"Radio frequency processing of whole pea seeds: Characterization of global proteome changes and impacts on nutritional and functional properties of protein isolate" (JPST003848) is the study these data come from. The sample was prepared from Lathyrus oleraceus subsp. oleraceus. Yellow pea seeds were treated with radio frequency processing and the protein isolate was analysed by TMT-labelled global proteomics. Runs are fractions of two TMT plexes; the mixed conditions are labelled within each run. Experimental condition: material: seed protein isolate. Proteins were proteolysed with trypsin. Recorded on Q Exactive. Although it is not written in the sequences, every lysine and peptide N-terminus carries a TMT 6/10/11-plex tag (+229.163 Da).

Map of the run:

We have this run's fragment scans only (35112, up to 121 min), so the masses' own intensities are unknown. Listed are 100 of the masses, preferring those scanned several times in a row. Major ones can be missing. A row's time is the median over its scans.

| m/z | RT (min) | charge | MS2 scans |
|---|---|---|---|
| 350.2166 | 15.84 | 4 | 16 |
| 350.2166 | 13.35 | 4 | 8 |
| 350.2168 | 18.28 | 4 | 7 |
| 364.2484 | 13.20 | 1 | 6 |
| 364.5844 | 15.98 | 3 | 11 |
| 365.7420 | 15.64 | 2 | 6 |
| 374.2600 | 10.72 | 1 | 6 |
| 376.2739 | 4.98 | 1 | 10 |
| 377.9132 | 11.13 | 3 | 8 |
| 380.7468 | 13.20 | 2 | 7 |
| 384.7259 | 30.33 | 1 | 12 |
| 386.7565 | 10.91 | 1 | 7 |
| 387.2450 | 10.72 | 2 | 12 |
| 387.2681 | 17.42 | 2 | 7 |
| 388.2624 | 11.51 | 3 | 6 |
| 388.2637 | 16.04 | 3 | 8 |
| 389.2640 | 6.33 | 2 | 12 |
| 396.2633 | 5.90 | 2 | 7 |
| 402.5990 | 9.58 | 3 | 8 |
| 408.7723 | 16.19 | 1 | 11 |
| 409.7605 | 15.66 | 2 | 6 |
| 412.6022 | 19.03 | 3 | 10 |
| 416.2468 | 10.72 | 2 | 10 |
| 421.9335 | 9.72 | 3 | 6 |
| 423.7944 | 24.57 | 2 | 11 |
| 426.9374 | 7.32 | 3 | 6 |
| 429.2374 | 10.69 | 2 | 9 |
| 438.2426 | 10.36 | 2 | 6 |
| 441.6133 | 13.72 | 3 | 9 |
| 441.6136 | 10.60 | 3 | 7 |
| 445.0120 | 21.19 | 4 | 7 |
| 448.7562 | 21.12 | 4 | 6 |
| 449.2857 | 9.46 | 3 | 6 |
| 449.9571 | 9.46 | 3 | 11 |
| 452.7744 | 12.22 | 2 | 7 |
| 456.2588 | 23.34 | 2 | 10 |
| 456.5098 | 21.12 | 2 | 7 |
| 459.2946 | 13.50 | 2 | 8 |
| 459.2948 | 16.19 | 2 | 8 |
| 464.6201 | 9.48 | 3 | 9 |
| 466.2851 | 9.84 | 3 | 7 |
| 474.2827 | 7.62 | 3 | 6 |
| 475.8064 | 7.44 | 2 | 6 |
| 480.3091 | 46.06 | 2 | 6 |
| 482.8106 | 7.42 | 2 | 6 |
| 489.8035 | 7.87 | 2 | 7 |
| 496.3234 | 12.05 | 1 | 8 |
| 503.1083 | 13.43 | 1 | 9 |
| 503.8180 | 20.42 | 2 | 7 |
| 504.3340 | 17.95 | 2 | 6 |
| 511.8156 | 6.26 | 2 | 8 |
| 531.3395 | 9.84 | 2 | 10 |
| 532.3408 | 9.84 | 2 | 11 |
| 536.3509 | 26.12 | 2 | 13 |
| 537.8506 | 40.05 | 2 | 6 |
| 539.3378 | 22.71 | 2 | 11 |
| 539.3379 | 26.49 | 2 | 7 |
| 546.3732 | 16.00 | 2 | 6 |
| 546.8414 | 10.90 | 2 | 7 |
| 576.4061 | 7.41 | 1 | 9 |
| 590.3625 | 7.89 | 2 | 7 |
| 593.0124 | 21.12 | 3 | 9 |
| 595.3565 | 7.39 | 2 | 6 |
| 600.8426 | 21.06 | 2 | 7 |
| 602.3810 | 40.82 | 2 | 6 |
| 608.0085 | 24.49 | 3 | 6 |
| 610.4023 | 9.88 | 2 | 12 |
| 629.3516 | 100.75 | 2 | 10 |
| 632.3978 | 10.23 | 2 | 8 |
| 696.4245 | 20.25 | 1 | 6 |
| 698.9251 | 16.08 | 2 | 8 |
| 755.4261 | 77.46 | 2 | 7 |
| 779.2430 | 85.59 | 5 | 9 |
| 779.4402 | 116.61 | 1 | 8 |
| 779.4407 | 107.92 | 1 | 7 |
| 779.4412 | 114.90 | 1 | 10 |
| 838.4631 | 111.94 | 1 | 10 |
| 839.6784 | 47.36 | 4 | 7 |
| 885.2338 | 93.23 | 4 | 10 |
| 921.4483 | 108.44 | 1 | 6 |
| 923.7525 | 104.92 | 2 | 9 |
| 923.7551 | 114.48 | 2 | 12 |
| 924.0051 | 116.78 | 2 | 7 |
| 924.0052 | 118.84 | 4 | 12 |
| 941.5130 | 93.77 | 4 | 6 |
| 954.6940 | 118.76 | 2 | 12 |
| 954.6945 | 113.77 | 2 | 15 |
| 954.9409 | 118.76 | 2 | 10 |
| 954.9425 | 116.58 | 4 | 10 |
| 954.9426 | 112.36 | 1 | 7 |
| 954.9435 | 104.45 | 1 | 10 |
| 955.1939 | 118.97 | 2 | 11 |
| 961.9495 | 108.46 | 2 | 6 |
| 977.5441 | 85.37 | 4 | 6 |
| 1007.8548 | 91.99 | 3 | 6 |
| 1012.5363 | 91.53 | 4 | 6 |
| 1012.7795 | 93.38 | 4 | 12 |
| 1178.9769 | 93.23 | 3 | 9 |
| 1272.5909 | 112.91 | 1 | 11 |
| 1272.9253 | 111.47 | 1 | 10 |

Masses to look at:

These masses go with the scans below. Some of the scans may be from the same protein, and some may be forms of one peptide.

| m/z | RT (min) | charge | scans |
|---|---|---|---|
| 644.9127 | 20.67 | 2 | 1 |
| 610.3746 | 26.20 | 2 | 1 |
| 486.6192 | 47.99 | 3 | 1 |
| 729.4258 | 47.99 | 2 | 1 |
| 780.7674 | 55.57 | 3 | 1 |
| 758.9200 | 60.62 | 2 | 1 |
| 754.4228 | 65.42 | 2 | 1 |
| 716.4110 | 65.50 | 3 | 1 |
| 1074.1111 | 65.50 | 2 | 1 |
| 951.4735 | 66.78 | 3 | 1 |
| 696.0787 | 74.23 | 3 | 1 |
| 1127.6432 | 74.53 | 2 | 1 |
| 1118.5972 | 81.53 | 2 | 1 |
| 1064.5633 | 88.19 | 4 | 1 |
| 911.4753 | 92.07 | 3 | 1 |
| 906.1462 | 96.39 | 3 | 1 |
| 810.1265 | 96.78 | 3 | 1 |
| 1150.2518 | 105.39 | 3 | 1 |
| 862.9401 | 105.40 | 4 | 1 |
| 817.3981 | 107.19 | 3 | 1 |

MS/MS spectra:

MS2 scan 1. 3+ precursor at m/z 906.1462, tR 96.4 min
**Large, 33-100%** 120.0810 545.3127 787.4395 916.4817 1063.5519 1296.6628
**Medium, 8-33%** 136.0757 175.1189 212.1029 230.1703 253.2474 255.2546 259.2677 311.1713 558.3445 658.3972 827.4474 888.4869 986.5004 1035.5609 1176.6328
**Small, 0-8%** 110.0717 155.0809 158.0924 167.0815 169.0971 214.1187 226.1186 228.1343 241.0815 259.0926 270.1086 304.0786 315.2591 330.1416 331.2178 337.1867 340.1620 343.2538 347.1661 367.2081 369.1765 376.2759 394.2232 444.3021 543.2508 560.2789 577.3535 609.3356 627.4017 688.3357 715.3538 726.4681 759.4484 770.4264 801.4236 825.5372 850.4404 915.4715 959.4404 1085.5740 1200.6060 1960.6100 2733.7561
Putative peptide: LSDIEEFILMPNVANLQNVGDR
ID confidence: 99%
Ions assigned: 120.0810 -> imm F | 158.0924 -> y1-NH3+ | 175.1189 -> y1+ | 212.1029 -> internal-PN | 214.1187 -> internal-NV | 228.1343 -> internal-NL | 230.1703 -> intact tag | 241.0815 -> internal-EE-H2O | 259.0926 -> internal-EE | 311.1713 -> internal-PNV | 315.2591 -> a1+ | 330.1416 -> y3-NH3+ | 343.2538 -> b1+ | 347.1661 -> y3+ | 543.2508 -> y5-NH3+ | 545.3127 -> b3+ | 560.2789 -> y5+ | 609.3356 -> internal-PNVANL | 658.3972 -> b4+ | 688.3357 -> y6+ | 759.4484 -> a5+ | 787.4395 -> b5+ | 801.4236 -> y7+ | 827.4474 -> y15++ | 888.4869 -> a6+ | 915.4715 -> y8+ | 916.4817 -> b6+ | 986.5004 -> y9+ | 1035.5609 -> a7+ | 1063.5519 -> b7+ | 1085.5740 -> y10+ | 1176.6328 -> b8+ | 1296.6628 -> y12+

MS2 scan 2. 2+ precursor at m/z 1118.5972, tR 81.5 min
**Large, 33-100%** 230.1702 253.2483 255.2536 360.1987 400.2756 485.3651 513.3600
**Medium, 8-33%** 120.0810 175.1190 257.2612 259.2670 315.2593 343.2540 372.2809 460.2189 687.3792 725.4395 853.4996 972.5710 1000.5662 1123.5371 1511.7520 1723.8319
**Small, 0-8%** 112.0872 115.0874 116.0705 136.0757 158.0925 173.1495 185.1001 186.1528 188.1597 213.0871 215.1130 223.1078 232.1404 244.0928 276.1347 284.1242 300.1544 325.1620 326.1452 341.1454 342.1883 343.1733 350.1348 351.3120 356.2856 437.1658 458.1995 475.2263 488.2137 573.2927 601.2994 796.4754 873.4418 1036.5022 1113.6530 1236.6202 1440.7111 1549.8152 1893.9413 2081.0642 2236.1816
Putative peptide: LGLPDAGFISYGEIVDQGR
ID confidence: 99%
Ions assigned: 112.0872 -> imm R-NH3 | 120.0810 -> imm F | 136.0757 -> imm Y | 158.0925 -> y1-NH3+ | 175.1190 -> y1+ | 213.0871 -> internal-PD | 215.1130 -> y2-NH3+ | 230.1702 -> intact tag | 232.1404 -> y2+ | 244.0928 -> internal-DQ | 276.1347 -> internal-AGF | 284.1242 -> internal-PDA | 300.1544 -> internal-GEI | 315.2593 -> a1+ | 341.1454 -> internal-PDAG | 342.1883 -> y3-H2O+ | 343.1733 -> y3-NH3+ | 343.2540 -> b1+ | 350.1348 -> internal-YGE | 360.1987 -> y3+ | 372.2809 -> a2+ | 400.2756 -> b2+ | 437.1658 -> internal-SYGE | 458.1995 -> y4-NH3+ | 475.2263 -> y4+ | 485.3651 -> a3+ | 488.2137 -> internal-PDAGF | 513.3600 -> b3+ | 601.2994 -> internal-PDAGFI | 687.3792 -> y6+ | 725.4395 -> b5+ | 796.4754 -> b6+ | 853.4996 -> b7+ | 873.4418 -> y8+ | 972.5710 -> a8+ | 1000.5662 -> b8+ | 1036.5022 -> y9+ | 1113.6530 -> b9+ | 1123.5371 -> y10+ | 1236.6202 -> y11+ | 1440.7111 -> y13+ | 1511.7520 -> y14+ | 1549.8152 -> b13+ | 1723.8319 -> y16+ | 1893.9413 -> y18+ | 2236.1816 -> precursor+

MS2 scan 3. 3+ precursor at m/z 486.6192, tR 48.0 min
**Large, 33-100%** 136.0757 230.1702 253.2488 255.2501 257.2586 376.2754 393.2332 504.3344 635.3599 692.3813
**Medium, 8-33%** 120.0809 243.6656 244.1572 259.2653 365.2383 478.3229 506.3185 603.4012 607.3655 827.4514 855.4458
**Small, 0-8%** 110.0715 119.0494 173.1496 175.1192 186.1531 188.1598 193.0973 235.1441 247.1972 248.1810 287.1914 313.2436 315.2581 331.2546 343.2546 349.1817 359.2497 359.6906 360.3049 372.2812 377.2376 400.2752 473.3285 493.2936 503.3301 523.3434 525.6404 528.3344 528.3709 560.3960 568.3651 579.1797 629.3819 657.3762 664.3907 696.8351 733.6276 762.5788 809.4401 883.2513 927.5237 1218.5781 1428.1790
Putative peptide: YIEGYVQK
ID confidence: 99%
Ions assigned: 136.0757 -> imm Y | 230.1702 -> intact tag | 244.1572 -> y2-NH3++ | 359.2497 -> y1-NH3+ | 365.2383 -> a1+ | 376.2754 -> y1+ | 393.2332 -> b1+ | 478.3229 -> a2+ | 504.3344 -> y2+ | 506.3185 -> b2+ | 603.4012 -> y3+ | 607.3655 -> a3+ | 635.3599 -> b3+ | 664.3907 -> a4+ | 692.3813 -> b4+ | 827.4514 -> a5+ | 855.4458 -> b5+

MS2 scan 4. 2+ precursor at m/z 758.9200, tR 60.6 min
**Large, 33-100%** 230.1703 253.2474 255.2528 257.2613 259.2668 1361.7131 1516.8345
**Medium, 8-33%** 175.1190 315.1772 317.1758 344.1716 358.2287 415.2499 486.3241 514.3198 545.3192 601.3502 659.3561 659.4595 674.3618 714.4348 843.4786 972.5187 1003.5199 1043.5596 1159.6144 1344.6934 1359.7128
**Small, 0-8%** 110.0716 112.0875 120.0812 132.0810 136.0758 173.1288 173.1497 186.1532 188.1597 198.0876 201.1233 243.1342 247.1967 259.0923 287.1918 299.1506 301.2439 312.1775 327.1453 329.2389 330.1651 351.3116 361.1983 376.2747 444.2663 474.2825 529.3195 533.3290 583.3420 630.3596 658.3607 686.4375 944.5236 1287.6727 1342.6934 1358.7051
Putative peptide: QGVSLEEALWR
ID confidence: 99%
Ions assigned: 112.0875 -> imm R-NH3 | 175.1190 -> y1+ | 230.1703 -> intact tag | 330.1651 -> internal-SLE | 344.1716 -> y2-NH3+ | 358.2287 -> b1+ | 361.1983 -> y2+ | 415.2499 -> b2+ | 474.2825 -> y3+ | 486.3241 -> a3+ | 514.3198 -> b3+ | 545.3192 -> y4+ | 583.3420 -> b4-H2O+ | 601.3502 -> b4+ | 674.3618 -> y5+ | 686.4375 -> a5+ | 714.4348 -> b5+ | 843.4786 -> b6+ | 944.5236 -> a7+ | 972.5187 -> b7+ | 1003.5199 -> y8+ | 1043.5596 -> b8+ | 1159.6144 -> y10+ | 1516.8345 -> precursor+

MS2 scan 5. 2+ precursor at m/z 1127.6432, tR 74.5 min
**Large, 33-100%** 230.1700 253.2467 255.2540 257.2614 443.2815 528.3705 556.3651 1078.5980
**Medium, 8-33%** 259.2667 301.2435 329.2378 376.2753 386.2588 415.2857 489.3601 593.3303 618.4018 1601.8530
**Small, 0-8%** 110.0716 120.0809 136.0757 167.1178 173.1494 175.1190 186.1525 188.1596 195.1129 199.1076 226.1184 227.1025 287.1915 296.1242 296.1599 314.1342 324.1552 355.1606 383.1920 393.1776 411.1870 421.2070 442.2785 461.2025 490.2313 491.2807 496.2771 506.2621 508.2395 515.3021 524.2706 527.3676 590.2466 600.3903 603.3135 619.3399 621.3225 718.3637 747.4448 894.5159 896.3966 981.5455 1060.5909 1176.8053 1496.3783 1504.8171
Putative peptide: VGGIPPPESLPSFEEIK
ID confidence: 99%
Ions assigned: 120.0809 -> imm F | 167.1178 -> internal-PP-CO | 195.1129 -> internal-PP | 199.1076 -> internal-PE-CO | 227.1025 -> internal-PE | 230.1700 -> intact tag | 296.1242 -> internal-PES-H2O | 301.2435 -> a1+ | 314.1342 -> internal-PES | 324.1552 -> internal-PPE | 329.2378 -> b1+ | 376.2753 -> y1+ | 386.2588 -> b2+ | 411.1870 -> internal-PPES | 415.2857 -> a3+ | 421.2070 -> internal-PPPE | 443.2815 -> b3+ | 461.2025 -> internal-PSFE | 489.3601 -> y2+ | 508.2395 -> internal-PPPES | 524.2706 -> internal-PPESL | 528.3705 -> a4+ | 556.3651 -> b4+ | 590.2466 -> internal-PSFEE | 600.3903 -> y3-H2O+ | 618.4018 -> y3+ | 621.3225 -> internal-PPPESL | 747.4448 -> y4+ | 894.5159 -> y5+ | 981.5455 -> y6+ | 1060.5909 -> y7-H2O+ | 1078.5980 -> y7+ | 1504.8171 -> y11+ | 1601.8530 -> y12+

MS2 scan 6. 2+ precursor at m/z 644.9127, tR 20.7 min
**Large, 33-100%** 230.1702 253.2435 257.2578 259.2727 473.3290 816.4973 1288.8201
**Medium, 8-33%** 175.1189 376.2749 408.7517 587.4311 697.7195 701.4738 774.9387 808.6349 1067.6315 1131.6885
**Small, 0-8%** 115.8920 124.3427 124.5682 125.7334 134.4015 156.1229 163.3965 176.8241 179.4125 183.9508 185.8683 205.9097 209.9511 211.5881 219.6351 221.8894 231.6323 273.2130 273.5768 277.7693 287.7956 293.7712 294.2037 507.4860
Putative peptide: unassigned

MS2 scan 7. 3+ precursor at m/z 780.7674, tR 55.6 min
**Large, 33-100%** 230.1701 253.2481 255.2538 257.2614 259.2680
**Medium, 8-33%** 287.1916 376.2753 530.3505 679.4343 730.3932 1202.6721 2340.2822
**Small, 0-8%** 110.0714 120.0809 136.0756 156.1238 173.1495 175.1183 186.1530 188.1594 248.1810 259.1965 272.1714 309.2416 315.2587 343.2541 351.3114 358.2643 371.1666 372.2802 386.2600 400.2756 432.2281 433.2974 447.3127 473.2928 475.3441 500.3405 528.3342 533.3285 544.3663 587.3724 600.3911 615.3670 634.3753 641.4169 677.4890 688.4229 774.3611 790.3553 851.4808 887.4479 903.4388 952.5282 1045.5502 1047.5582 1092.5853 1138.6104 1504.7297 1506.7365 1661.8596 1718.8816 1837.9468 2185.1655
Putative peptide: GLQSDKDWTGDGFVK
ID confidence: 99%
Ions assigned: 120.0809 -> imm F | 230.1701 -> intact tag | 259.1965 -> a1+ | 287.1916 -> b1+ | 358.2643 -> y1-H2O+ | 372.2802 -> a2+ | 376.2753 -> y1+ | 400.2756 -> b2+ | 475.3441 -> y2+ | 500.3405 -> a3+ | 528.3342 -> b3+ | 587.3724 -> a4+ | 615.3670 -> b4+ | 679.4343 -> y4+ | 730.3932 -> b5+ | 851.4808 -> y6+ | 952.5282 -> y7+ | 1138.6104 -> y8+ | 1202.6721 -> b7+ | 1661.8596 -> b11+ | 1718.8816 -> b12+ | 2340.2822 -> precursor+

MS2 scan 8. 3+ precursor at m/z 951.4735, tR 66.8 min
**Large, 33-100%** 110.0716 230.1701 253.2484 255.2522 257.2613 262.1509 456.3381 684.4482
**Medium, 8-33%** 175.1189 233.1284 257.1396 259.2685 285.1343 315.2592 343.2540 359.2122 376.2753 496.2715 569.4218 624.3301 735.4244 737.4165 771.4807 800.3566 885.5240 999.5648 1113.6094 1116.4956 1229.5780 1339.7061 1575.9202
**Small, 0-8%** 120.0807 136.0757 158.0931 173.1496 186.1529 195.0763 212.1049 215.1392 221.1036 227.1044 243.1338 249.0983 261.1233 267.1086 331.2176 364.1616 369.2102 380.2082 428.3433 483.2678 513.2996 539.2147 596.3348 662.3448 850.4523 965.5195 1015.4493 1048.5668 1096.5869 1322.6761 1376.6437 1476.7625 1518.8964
Putative peptide: IIIDSNNNPEHFLTTNPYYDSR
ID confidence: 99%
Ions assigned: 110.0716 -> imm H | 120.0807 -> imm F | 136.0757 -> imm Y | 158.0931 -> y1-NH3+ | 175.1189 -> y1+ | 212.1049 -> internal-NP | 215.1392 -> internal-LT | 227.1044 -> internal-PE | 230.1701 -> intact tag | 233.1284 -> internal-PY-CO | 249.0983 -> internal-EH-H2O | 257.1396 -> internal-HF-CO | 261.1233 -> internal-PY | 262.1509 -> y2+ | 267.1086 -> internal-EH | 285.1343 -> internal-HF | 315.2592 -> a1+ | 343.2540 -> b1+ | 364.1616 -> internal-PEH | 428.3433 -> a2+ | 456.3381 -> b2+ | 539.2147 -> internal-PYYD | 569.4218 -> b3+ | 684.4482 -> b4+ | 771.4807 -> b5+ | 800.3566 -> y6+ | 885.5240 -> b6+ | 999.5648 -> b7+ | 1015.4493 -> y8+ | 1096.5869 -> b8-NH3+ | 1113.6094 -> b8+ | 1116.4956 -> y9+ | 1229.5780 -> y10+ | 1322.6761 -> b10-NH3+ | 1339.7061 -> b10+ | 1376.6437 -> y11+ | 1476.7625 -> b11+
Probably co-isolated: EHQIIDTLVGPTLKDEVMK [z=3] - 376.2753 -> y1+ | 496.2715 -> b2+ | 624.3301 -> b3+ | 735.4244 -> y4+ | 737.4165 -> b4+ | 850.4523 -> y5+ | 965.5195 -> b6+ | 1518.8964 -> y9+ | 1575.9202 -> y10+

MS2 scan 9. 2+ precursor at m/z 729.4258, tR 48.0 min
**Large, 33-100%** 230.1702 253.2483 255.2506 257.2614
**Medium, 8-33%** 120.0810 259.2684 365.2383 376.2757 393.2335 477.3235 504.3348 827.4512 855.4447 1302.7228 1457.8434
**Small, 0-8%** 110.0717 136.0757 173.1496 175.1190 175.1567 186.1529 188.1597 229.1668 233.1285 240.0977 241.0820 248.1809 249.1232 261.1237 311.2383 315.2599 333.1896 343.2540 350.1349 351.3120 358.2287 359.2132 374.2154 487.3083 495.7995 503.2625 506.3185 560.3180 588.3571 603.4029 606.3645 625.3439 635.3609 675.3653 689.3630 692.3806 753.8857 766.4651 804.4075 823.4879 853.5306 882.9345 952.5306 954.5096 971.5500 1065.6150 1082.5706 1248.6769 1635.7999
The same neutral mass as scan 3, in a different charge state and at about the same time. The peaks in common include scan 3's b1+, b2+, b3+, b4+, b5+, y1+, y2+ and y3+.
Putative peptide: YIEGYVQK
ID confidence: 99%
Ions assigned: 136.0757 -> imm Y | 230.1702 -> intact tag | 350.1349 -> internal-EGY | 365.2383 -> a1+ | 376.2757 -> y1+ | 393.2335 -> b1+ | 487.3083 -> y2-NH3+ | 504.3348 -> y2+ | 506.3185 -> b2+ | 603.4029 -> y3+ | 635.3609 -> b3+ | 692.3806 -> b4+ | 766.4651 -> y4+ | 823.4879 -> y5+ | 827.4512 -> a5+ | 855.4447 -> b5+ | 952.5306 -> y6+ | 954.5096 -> b6+ | 1065.6150 -> y7+ | 1082.5706 -> b7+ | 1457.8434 -> precursor+

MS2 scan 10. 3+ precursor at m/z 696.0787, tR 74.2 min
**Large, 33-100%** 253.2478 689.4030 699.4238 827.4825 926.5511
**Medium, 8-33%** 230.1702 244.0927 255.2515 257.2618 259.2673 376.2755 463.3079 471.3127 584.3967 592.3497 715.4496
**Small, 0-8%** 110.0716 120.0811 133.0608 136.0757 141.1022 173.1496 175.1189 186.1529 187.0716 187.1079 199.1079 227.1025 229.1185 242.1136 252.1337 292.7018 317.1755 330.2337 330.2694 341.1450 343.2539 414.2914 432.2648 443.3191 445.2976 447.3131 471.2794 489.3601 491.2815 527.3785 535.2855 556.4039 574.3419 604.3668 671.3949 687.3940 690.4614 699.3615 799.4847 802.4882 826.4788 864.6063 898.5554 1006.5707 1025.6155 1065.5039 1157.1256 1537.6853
Putative peptide: QLIDQVVSTALPESK
ID confidence: 98%
Ions assigned: 187.1079 -> internal-VS | 199.1079 -> internal-PE-CO | 227.1025 -> internal-PE | 229.1185 -> internal-ID | 230.1702 -> intact tag | 244.0927 -> internal-DQ | 330.2337 -> a1+ | 376.2755 -> y1+ | 443.3191 -> a2+ | 445.2976 -> y2-H2O+ | 463.3079 -> y2+ | 471.3127 -> b2+ | 556.4039 -> a3+ | 574.3419 -> y3-H2O+ | 584.3967 -> b3+ | 592.3497 -> y3+ | 671.3949 -> y4-H2O+ | 689.4030 -> y4+ | 699.4238 -> b4+ | 799.4847 -> a5+ | 802.4882 -> y5+ | 827.4825 -> b5+ | 898.5554 -> a6+ | 926.5511 -> b6+ | 1025.6155 -> b7+

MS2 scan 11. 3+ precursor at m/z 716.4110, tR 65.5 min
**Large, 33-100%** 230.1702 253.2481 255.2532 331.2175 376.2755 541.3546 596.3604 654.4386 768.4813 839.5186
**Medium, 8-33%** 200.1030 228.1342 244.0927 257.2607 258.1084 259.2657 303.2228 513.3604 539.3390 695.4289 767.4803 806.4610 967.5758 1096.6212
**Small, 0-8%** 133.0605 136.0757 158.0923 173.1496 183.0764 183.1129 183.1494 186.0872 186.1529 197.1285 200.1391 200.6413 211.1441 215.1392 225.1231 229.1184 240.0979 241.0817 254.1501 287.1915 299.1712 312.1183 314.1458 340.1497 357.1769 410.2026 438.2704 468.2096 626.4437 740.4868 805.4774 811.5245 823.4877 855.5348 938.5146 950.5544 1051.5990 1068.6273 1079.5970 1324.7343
Putative peptide: TPILNAQELDQVGYK
ID confidence: 99%
Ions assigned: 136.0757 -> imm Y | 158.0923 -> internal-NA-CO | 183.1494 -> internal-PI-CO | 186.0872 -> internal-NA | 200.1030 -> internal-AQ | 200.1391 -> internal-LN-CO | 211.1441 -> internal-PI | 228.1342 -> internal-LN | 229.1184 -> internal-LD | 230.1702 -> intact tag | 240.0979 -> internal-QE-H2O | 244.0927 -> internal-DQ | 258.1084 -> internal-QE | 299.1712 -> internal-LNA | 303.2228 -> a1+ | 314.1458 -> internal-NAQ | 331.2175 -> b1+ | 357.1769 -> internal-LDQ | 376.2755 -> y1+ | 438.2704 -> internal-PILN | 513.3604 -> a3+ | 539.3390 -> y2+ | 541.3546 -> b3+ | 596.3604 -> y3+ | 626.4437 -> a4+ | 654.4386 -> b4+ | 695.4289 -> y4+ | 740.4868 -> a5+ | 768.4813 -> b5+ | 806.4610 -> y5-NH3+ | 811.5245 -> a6+ | 823.4877 -> y5+ | 839.5186 -> b6+ | 938.5146 -> y6+ | 950.5544 -> b7-NH3+ | 967.5758 -> b7+ | 1051.5990 -> y7+ | 1068.6273 -> a8+ | 1079.5970 -> b8-NH3+ | 1096.6212 -> b8+ | 1324.7343 -> b10+

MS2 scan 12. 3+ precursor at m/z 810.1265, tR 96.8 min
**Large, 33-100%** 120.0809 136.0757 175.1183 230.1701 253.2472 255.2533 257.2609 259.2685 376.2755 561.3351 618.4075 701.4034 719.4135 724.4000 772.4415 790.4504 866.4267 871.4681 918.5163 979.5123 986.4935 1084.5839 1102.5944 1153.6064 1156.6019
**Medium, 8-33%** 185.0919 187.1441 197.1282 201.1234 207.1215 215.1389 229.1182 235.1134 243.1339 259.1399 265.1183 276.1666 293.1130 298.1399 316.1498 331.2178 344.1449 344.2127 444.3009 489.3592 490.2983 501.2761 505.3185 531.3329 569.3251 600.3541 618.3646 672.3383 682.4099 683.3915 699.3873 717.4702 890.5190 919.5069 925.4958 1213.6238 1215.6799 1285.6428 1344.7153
Putative peptide: AFMTADLPHELIELLEK
ID confidence: 90%
Ions assigned: 120.0809 -> imm F | 230.1701 -> intact tag | 376.2755 -> y1+ | 505.3185 -> y2+ | 618.4075 -> y3+ | 866.4267 -> b6+ | 979.5123 -> b7+ | 1213.6238 -> b9+

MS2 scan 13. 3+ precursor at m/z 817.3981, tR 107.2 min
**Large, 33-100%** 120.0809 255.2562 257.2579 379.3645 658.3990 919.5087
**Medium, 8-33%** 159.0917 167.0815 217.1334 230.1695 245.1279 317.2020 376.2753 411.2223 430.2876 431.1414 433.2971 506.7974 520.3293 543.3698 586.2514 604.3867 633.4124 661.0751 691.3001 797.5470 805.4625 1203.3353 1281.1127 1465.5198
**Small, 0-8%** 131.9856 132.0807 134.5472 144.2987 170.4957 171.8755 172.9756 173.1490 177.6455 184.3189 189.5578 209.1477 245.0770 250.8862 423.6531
Putative peptide: SLLDFNPSEWGLPPFEDNGS
ID confidence: 80%
Ions assigned: 120.0809 -> imm F | 159.0917 -> imm W | 230.1695 -> intact tag | 317.2020 -> b1+ | 430.2876 -> b2+ | 543.3698 -> b3+ | 586.2514 -> internal-PPFED | 658.3990 -> b4+ | 805.4625 -> b5+ | 919.5087 -> b6+

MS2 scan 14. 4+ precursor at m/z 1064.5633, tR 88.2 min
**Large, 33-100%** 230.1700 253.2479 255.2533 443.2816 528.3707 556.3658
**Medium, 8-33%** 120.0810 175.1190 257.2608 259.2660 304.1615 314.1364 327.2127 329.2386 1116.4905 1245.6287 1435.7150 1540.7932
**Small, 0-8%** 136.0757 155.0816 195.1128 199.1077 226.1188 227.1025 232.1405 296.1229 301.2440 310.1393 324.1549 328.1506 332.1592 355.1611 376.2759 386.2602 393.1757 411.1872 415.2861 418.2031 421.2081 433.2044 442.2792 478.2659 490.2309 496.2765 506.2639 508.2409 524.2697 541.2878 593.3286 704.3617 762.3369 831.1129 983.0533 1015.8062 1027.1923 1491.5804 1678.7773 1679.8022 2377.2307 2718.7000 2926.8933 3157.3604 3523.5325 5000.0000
Against scan 5, the neutral mass is about 2000.95 Da heavier. Recurring here: scan 5's b1+, b2+, b3+ and b4+. Moved by the same mass: that scan's y1+ to 2377.2307 (y15+ here).
Putative peptide: VGGIPPPESLPSFEEIKEIVGFNDYYKEEER
ID confidence: 90%
Ions assigned: 120.0810 -> imm F | 136.0757 -> imm Y | 175.1190 -> y1+ | 230.1700 -> intact tag | 296.1229 -> internal-PES-H2O | 301.2440 -> a1+ | 304.1615 -> y2+ | 314.1364 -> internal-PES | 324.1549 -> internal-PPE | 329.2386 -> b1+ | 332.1592 -> internal-PSF | 386.2602 -> b2+ | 411.1872 -> internal-PPES | 415.2861 -> a3+ | 421.2081 -> internal-PPPE | 433.2044 -> y3+ | 443.2816 -> b3+ | 508.2409 -> internal-PPPES | 524.2697 -> internal-PPESL | 528.3707 -> a4+ | 556.3658 -> b4+ | 1027.1923 -> y21+++ | 1245.6287 -> y7+ | 1678.7773 -> y11+ | 2377.2307 -> y15+

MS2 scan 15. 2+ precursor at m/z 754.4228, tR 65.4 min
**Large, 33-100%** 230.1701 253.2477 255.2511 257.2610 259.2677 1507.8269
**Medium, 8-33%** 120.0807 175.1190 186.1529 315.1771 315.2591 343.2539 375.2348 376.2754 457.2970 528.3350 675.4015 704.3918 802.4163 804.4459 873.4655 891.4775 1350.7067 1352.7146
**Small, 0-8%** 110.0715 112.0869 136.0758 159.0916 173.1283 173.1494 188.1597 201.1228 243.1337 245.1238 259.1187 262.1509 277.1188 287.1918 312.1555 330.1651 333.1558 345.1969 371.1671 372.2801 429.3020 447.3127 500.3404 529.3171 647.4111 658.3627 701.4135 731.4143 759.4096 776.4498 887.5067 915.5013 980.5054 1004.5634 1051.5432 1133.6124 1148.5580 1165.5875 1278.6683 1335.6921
Putative peptide: LNAFESLELSR
ID confidence: 99%
Ions assigned: 112.0869 -> imm R-NH3 | 120.0807 -> imm F | 175.1190 -> y1+ | 230.1701 -> intact tag | 245.1238 -> y2-NH3+ | 262.1509 -> y2+ | 312.1555 -> internal-ESL-H2O | 315.2591 -> a1+ | 330.1651 -> internal-ESL | 333.1558 -> internal-NAF | 343.2539 -> b1+ | 375.2348 -> y3+ | 429.3020 -> a2+ | 457.2970 -> b2+ | 500.3404 -> a3+ | 528.3350 -> b3+ | 647.4111 -> a4+ | 675.4015 -> b4+ | 704.3918 -> y6+ | 776.4498 -> a5+ | 804.4459 -> b5+ | 873.4655 -> b6-H2O+ | 891.4775 -> b6+ | 980.5054 -> y8+ | 1004.5634 -> b7+ | 1051.5432 -> y9+ | 1133.6124 -> b8+ | 1148.5580 -> y10-NH3+ | 1165.5875 -> y10+ | 1507.8269 -> precursor+

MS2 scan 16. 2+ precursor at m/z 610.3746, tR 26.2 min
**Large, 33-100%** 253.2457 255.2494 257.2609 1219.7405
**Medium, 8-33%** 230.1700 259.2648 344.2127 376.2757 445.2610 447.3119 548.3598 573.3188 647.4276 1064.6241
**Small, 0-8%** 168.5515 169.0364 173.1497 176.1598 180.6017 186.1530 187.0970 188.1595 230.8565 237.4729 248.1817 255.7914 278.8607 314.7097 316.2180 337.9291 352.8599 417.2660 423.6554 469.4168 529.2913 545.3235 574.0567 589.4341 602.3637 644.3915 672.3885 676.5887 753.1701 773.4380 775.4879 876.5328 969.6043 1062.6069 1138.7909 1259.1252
Putative peptide: NTQVTAK
ID confidence: 99%
Ions assigned: 230.1700 -> intact tag | 316.2180 -> a1+ | 344.2127 -> b1+ | 376.2757 -> y1+ | 417.2660 -> a2+ | 445.2610 -> b2+ | 447.3119 -> y2+ | 545.3235 -> a3+ | 548.3598 -> y3+ | 573.3188 -> b3+ | 644.3915 -> a4+ | 647.4276 -> y4+ | 672.3885 -> b4+ | 773.4380 -> b5+ | 775.4879 -> y5+ | 876.5328 -> y6+ | 1219.7405 -> precursor+

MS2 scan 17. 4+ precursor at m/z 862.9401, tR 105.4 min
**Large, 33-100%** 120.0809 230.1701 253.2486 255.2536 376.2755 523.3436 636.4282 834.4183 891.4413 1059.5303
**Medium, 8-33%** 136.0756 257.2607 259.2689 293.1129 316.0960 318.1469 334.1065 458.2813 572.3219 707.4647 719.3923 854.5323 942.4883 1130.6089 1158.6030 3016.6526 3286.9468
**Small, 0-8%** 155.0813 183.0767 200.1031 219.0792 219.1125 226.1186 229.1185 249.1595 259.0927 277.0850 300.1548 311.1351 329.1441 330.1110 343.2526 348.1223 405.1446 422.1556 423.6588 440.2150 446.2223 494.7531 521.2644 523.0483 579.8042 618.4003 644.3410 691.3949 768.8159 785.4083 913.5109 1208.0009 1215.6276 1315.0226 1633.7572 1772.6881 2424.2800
Putative peptide: LDNFDGPAVGEM[Oxidation]AVEAQLYEEAFAIFK
ID confidence: 99%
Ions assigned: 120.0809 -> imm F | 136.0756 -> imm Y | 155.0813 -> internal-GP | 200.1031 -> internal-AQ | 219.0792 -> internal-M[Oxidation]A | 219.1125 -> internal-AF | 226.1186 -> internal-GPA | 229.1185 -> internal-VE | 230.1701 -> intact tag | 259.0927 -> internal-EE | 277.0850 -> internal-EM[Oxidation] | 293.1129 -> internal-YE | 300.1548 -> internal-AVE | 311.1351 -> internal-EAQ-H2O | 316.0960 -> internal-GEM[Oxidation]-H2O | 318.1469 -> internal-M[Oxidation]AV | 329.1441 -> internal-EAQ | 330.1110 -> internal-EM[Oxidation]A-H2O | 334.1065 -> internal-GEM[Oxidation] | 343.2526 -> b1+ | 348.1223 -> internal-EM[Oxidation]A | 376.2755 -> y1+ | 405.1446 -> internal-GEM[Oxidation]A | 422.1556 -> internal-YEE | 458.2813 -> b2+ | 523.3436 -> y2+ | 572.3219 -> b3+ | 636.4282 -> y3+ | 691.3949 -> a4+ | 707.4647 -> y4+ | 719.3923 -> b4+ | 834.4183 -> b5+ | 854.5323 -> y5+ | 891.4413 -> b6+ | 1059.5303 -> b8+ | 1130.6089 -> a9+ | 1158.6030 -> b9+ | 1215.6276 -> b10+

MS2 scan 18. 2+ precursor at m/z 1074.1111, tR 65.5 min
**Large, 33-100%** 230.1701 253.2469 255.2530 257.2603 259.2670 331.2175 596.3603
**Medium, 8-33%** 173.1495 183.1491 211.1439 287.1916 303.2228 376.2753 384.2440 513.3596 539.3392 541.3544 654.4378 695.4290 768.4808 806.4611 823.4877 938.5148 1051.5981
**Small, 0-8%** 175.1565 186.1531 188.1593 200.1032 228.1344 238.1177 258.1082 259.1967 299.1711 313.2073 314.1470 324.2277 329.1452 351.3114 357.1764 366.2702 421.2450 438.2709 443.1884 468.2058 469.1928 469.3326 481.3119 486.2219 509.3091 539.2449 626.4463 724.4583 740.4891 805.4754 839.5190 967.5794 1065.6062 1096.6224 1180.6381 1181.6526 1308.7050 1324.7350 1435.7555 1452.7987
Same neutral mass as scan 11, at another charge and at about the same time. The peaks in common include that scan's b10+, y1+, y2+, y3+, y4+, y5+, y6+ and y7+.
Putative peptide: TPILNAQELDQVGYK
ID confidence: 99%
Ions assigned: 230.1701 -> intact tag | 299.1711 -> internal-LNA | 303.2228 -> a1+ | 314.1470 -> internal-NAQ | 324.2277 -> internal-PIL | 329.1452 -> internal-AQE | 331.2175 -> b1+ | 357.1764 -> internal-LDQ | 376.2753 -> y1+ | 438.2709 -> internal-PILN | 443.1884 -> internal-NAQE | 486.2219 -> internal-QELD | 509.3091 -> internal-PILNA | 513.3596 -> a3+ | 539.3392 -> y2+ | 541.3544 -> b3+ | 596.3603 -> y3+ | 626.4463 -> a4+ | 654.4378 -> b4+ | 695.4290 -> y4+ | 740.4891 -> a5+ | 768.4808 -> b5+ | 806.4611 -> y5-NH3+ | 823.4877 -> y5+ | 839.5190 -> b6+ | 938.5148 -> y6+ | 967.5794 -> b7+ | 1051.5981 -> y7+ | 1096.6224 -> b8+ | 1180.6381 -> y8+ | 1308.7050 -> y9+ | 1324.7350 -> b10+ | 1435.7555 -> b11-NH3+ | 1452.7987 -> b11+

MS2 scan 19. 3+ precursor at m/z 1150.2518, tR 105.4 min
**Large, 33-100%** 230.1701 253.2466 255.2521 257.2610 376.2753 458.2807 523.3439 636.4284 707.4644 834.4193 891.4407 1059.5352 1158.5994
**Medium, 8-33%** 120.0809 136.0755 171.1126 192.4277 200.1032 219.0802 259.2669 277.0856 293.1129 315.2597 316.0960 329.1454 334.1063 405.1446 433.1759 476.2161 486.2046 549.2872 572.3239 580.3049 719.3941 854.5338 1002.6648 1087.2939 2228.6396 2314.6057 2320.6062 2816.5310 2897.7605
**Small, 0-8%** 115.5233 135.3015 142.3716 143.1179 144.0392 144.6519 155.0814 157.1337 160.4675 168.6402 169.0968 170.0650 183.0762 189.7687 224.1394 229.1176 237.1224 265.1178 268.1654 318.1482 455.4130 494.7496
The same neutral mass as scan 17, in a different charge state and at about the same time. Recurring here: scan 17's b6+, b8+, b9+, y1+, y2+, y3+, y4+ and y5+.
Putative peptide: LDNFDGPAVGEM[Oxidation]AVEAQLYEEAFAIFK
ID confidence: 90%
Ions assigned: 120.0809 -> imm F | 136.0755 -> imm Y | 143.1179 -> internal-AV-CO | 155.0814 -> internal-GP | 169.0968 -> internal-PA | 171.1126 -> internal-AV | 200.1032 -> internal-AQ | 219.0802 -> internal-M[Oxidation]A | 229.1176 -> internal-VE | 230.1701 -> intact tag | 265.1178 -> internal-YE-CO | 268.1654 -> internal-PAV | 277.0856 -> internal-EM[Oxidation] | 293.1129 -> internal-YE | 315.2597 -> a1+ | 316.0960 -> internal-GEM[Oxidation]-H2O | 318.1482 -> internal-M[Oxidation]AV | 329.1454 -> internal-EAQ | 334.1063 -> internal-GEM[Oxidation] | 376.2753 -> y1+ | 405.1446 -> internal-GEM[Oxidation]A | 433.1759 -> internal-VGEM[Oxidation] | 458.2807 -> b2+ | 523.3439 -> y2+ | 572.3239 -> b3+ | 636.4284 -> y3+ | 707.4644 -> y4+ | 719.3941 -> b4+ | 834.4193 -> b5+ | 854.5338 -> y5+ | 891.4407 -> b6+ | 1059.5352 -> b8+ | 1158.5994 -> b9+

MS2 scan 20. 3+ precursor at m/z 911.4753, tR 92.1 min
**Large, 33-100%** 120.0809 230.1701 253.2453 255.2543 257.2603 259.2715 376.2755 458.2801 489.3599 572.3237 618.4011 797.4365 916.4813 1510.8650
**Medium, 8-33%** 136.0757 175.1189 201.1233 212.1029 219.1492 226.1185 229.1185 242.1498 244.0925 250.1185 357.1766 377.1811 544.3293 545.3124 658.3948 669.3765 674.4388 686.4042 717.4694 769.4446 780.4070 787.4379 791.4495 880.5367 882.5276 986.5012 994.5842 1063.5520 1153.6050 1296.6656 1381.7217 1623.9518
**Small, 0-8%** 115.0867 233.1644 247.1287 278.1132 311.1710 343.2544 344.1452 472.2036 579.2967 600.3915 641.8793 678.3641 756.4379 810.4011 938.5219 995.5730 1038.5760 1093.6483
Compared with scan 1, the neutral mass is about 15.99 Da heavier. Shared peaks include that scan's b3+, b4+, b5+, b6+, b7+, y1+, y9+ and y12+.
Putative peptide: LSDIEEFILM[Oxidation]PNVANLQNVGDR
ID confidence: 90%
Ions assigned: 120.0809 -> imm F | 175.1189 -> y1+ | 230.1701 -> intact tag | 343.2544 -> b1+ | 545.3124 -> b3+ | 658.3948 -> b4+ | 787.4379 -> b5+ | 916.4813 -> b6+ | 986.5012 -> y9+ | 1063.5520 -> b7+ | 1296.6656 -> y12+

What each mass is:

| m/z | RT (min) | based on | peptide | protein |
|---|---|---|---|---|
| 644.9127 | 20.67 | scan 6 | unknown | - |
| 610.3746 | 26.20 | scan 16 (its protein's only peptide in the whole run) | NTQVTAK | MPN domain-containing protein (A0A9D4XU24) (rests on one peptide) |
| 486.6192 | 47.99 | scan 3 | YIEGYVQK | Clathrin heavy chain (A0A9D4Y8V1) |
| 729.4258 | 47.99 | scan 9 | YIEGYVQK | Clathrin heavy chain (A0A9D4Y8V1) |
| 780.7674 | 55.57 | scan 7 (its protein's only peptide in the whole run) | GLQSDKDWTGDGFVK | dihydropyrimidine dehydrogenase (NADP(+)) (A0A9D4YPW3) (rests on one peptide) |
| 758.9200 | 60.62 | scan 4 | QGVSLEEALWR | Isocitrate lyase (A0A9D4Y472) |
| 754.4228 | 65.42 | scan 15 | LNAFESLELSR | Clathrin heavy chain (A0A9D4Y8V1) |
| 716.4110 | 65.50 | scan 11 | TPILNAQELDQVGYK | Isocitrate lyase (A0A9D4Y472) |
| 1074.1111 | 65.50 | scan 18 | TPILNAQELDQVGYK | Isocitrate lyase (A0A9D4Y472) |
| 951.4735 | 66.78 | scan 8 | IIIDSNNNPEHFLTTNPYYDSR | Clathrin heavy chain (A0A9D4Y8V1) |
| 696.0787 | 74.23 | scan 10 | QLIDQVVSTALPESK | a variant or close relative of Clathrin heavy chain (A0A9D4Y8V1) |
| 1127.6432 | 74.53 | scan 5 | VGGIPPPESLPSFEEIK | Isocitrate lyase (A0A9D4Y472) |
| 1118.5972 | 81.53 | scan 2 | LGLPDAGFISYGEIVDQGR | Isocitrate lyase (A0A9D4Y472) |
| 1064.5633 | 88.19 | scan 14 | VGGIPPPESLPSFEEIKEIVGFNDYYKEEER | Isocitrate lyase (A0A9D4Y472) |
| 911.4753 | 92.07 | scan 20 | LSDIEEFILM[Oxidation]PNVANLQNVGDR | Clathrin heavy chain (A0A9D4Y8V1) |
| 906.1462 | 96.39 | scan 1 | LSDIEEFILMPNVANLQNVGDR | Clathrin heavy chain (A0A9D4Y8V1) |
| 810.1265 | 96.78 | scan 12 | AFMTADLPHELIELLEK | Clathrin heavy chain (A0A9D4Y8V1) |
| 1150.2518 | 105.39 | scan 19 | LDNFDGPAVGEM[Oxidation]AVEAQLYEEAFAIFK | Clathrin heavy chain (A0A9D4Y8V1) |
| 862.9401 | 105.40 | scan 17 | LDNFDGPAVGEM[Oxidation]AVEAQLYEEAFAIFK | Clathrin heavy chain (A0A9D4Y8V1) |
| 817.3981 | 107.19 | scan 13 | SLLDFNPSEWGLPPFEDNGS (uncertain) | glycerol-1-phosphatase (A0A9D4WMK5), if the peptide is right |

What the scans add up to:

- Scans 1, 3, 8, 9, 10, 12, 15, 17, 19 and 20: 7 peptides of Clathrin heavy chain (KIW84_021066, A0A9D4Y8V1) or of its close relatives.
- Scans 2, 4, 5, 11, 14 and 18: 5 peptides of Isocitrate lyase (KIW84_036285, A0A9D4Y472). These scans cover residues 61-79, 171-181, 227-241 and 266-296 of its 305 residues.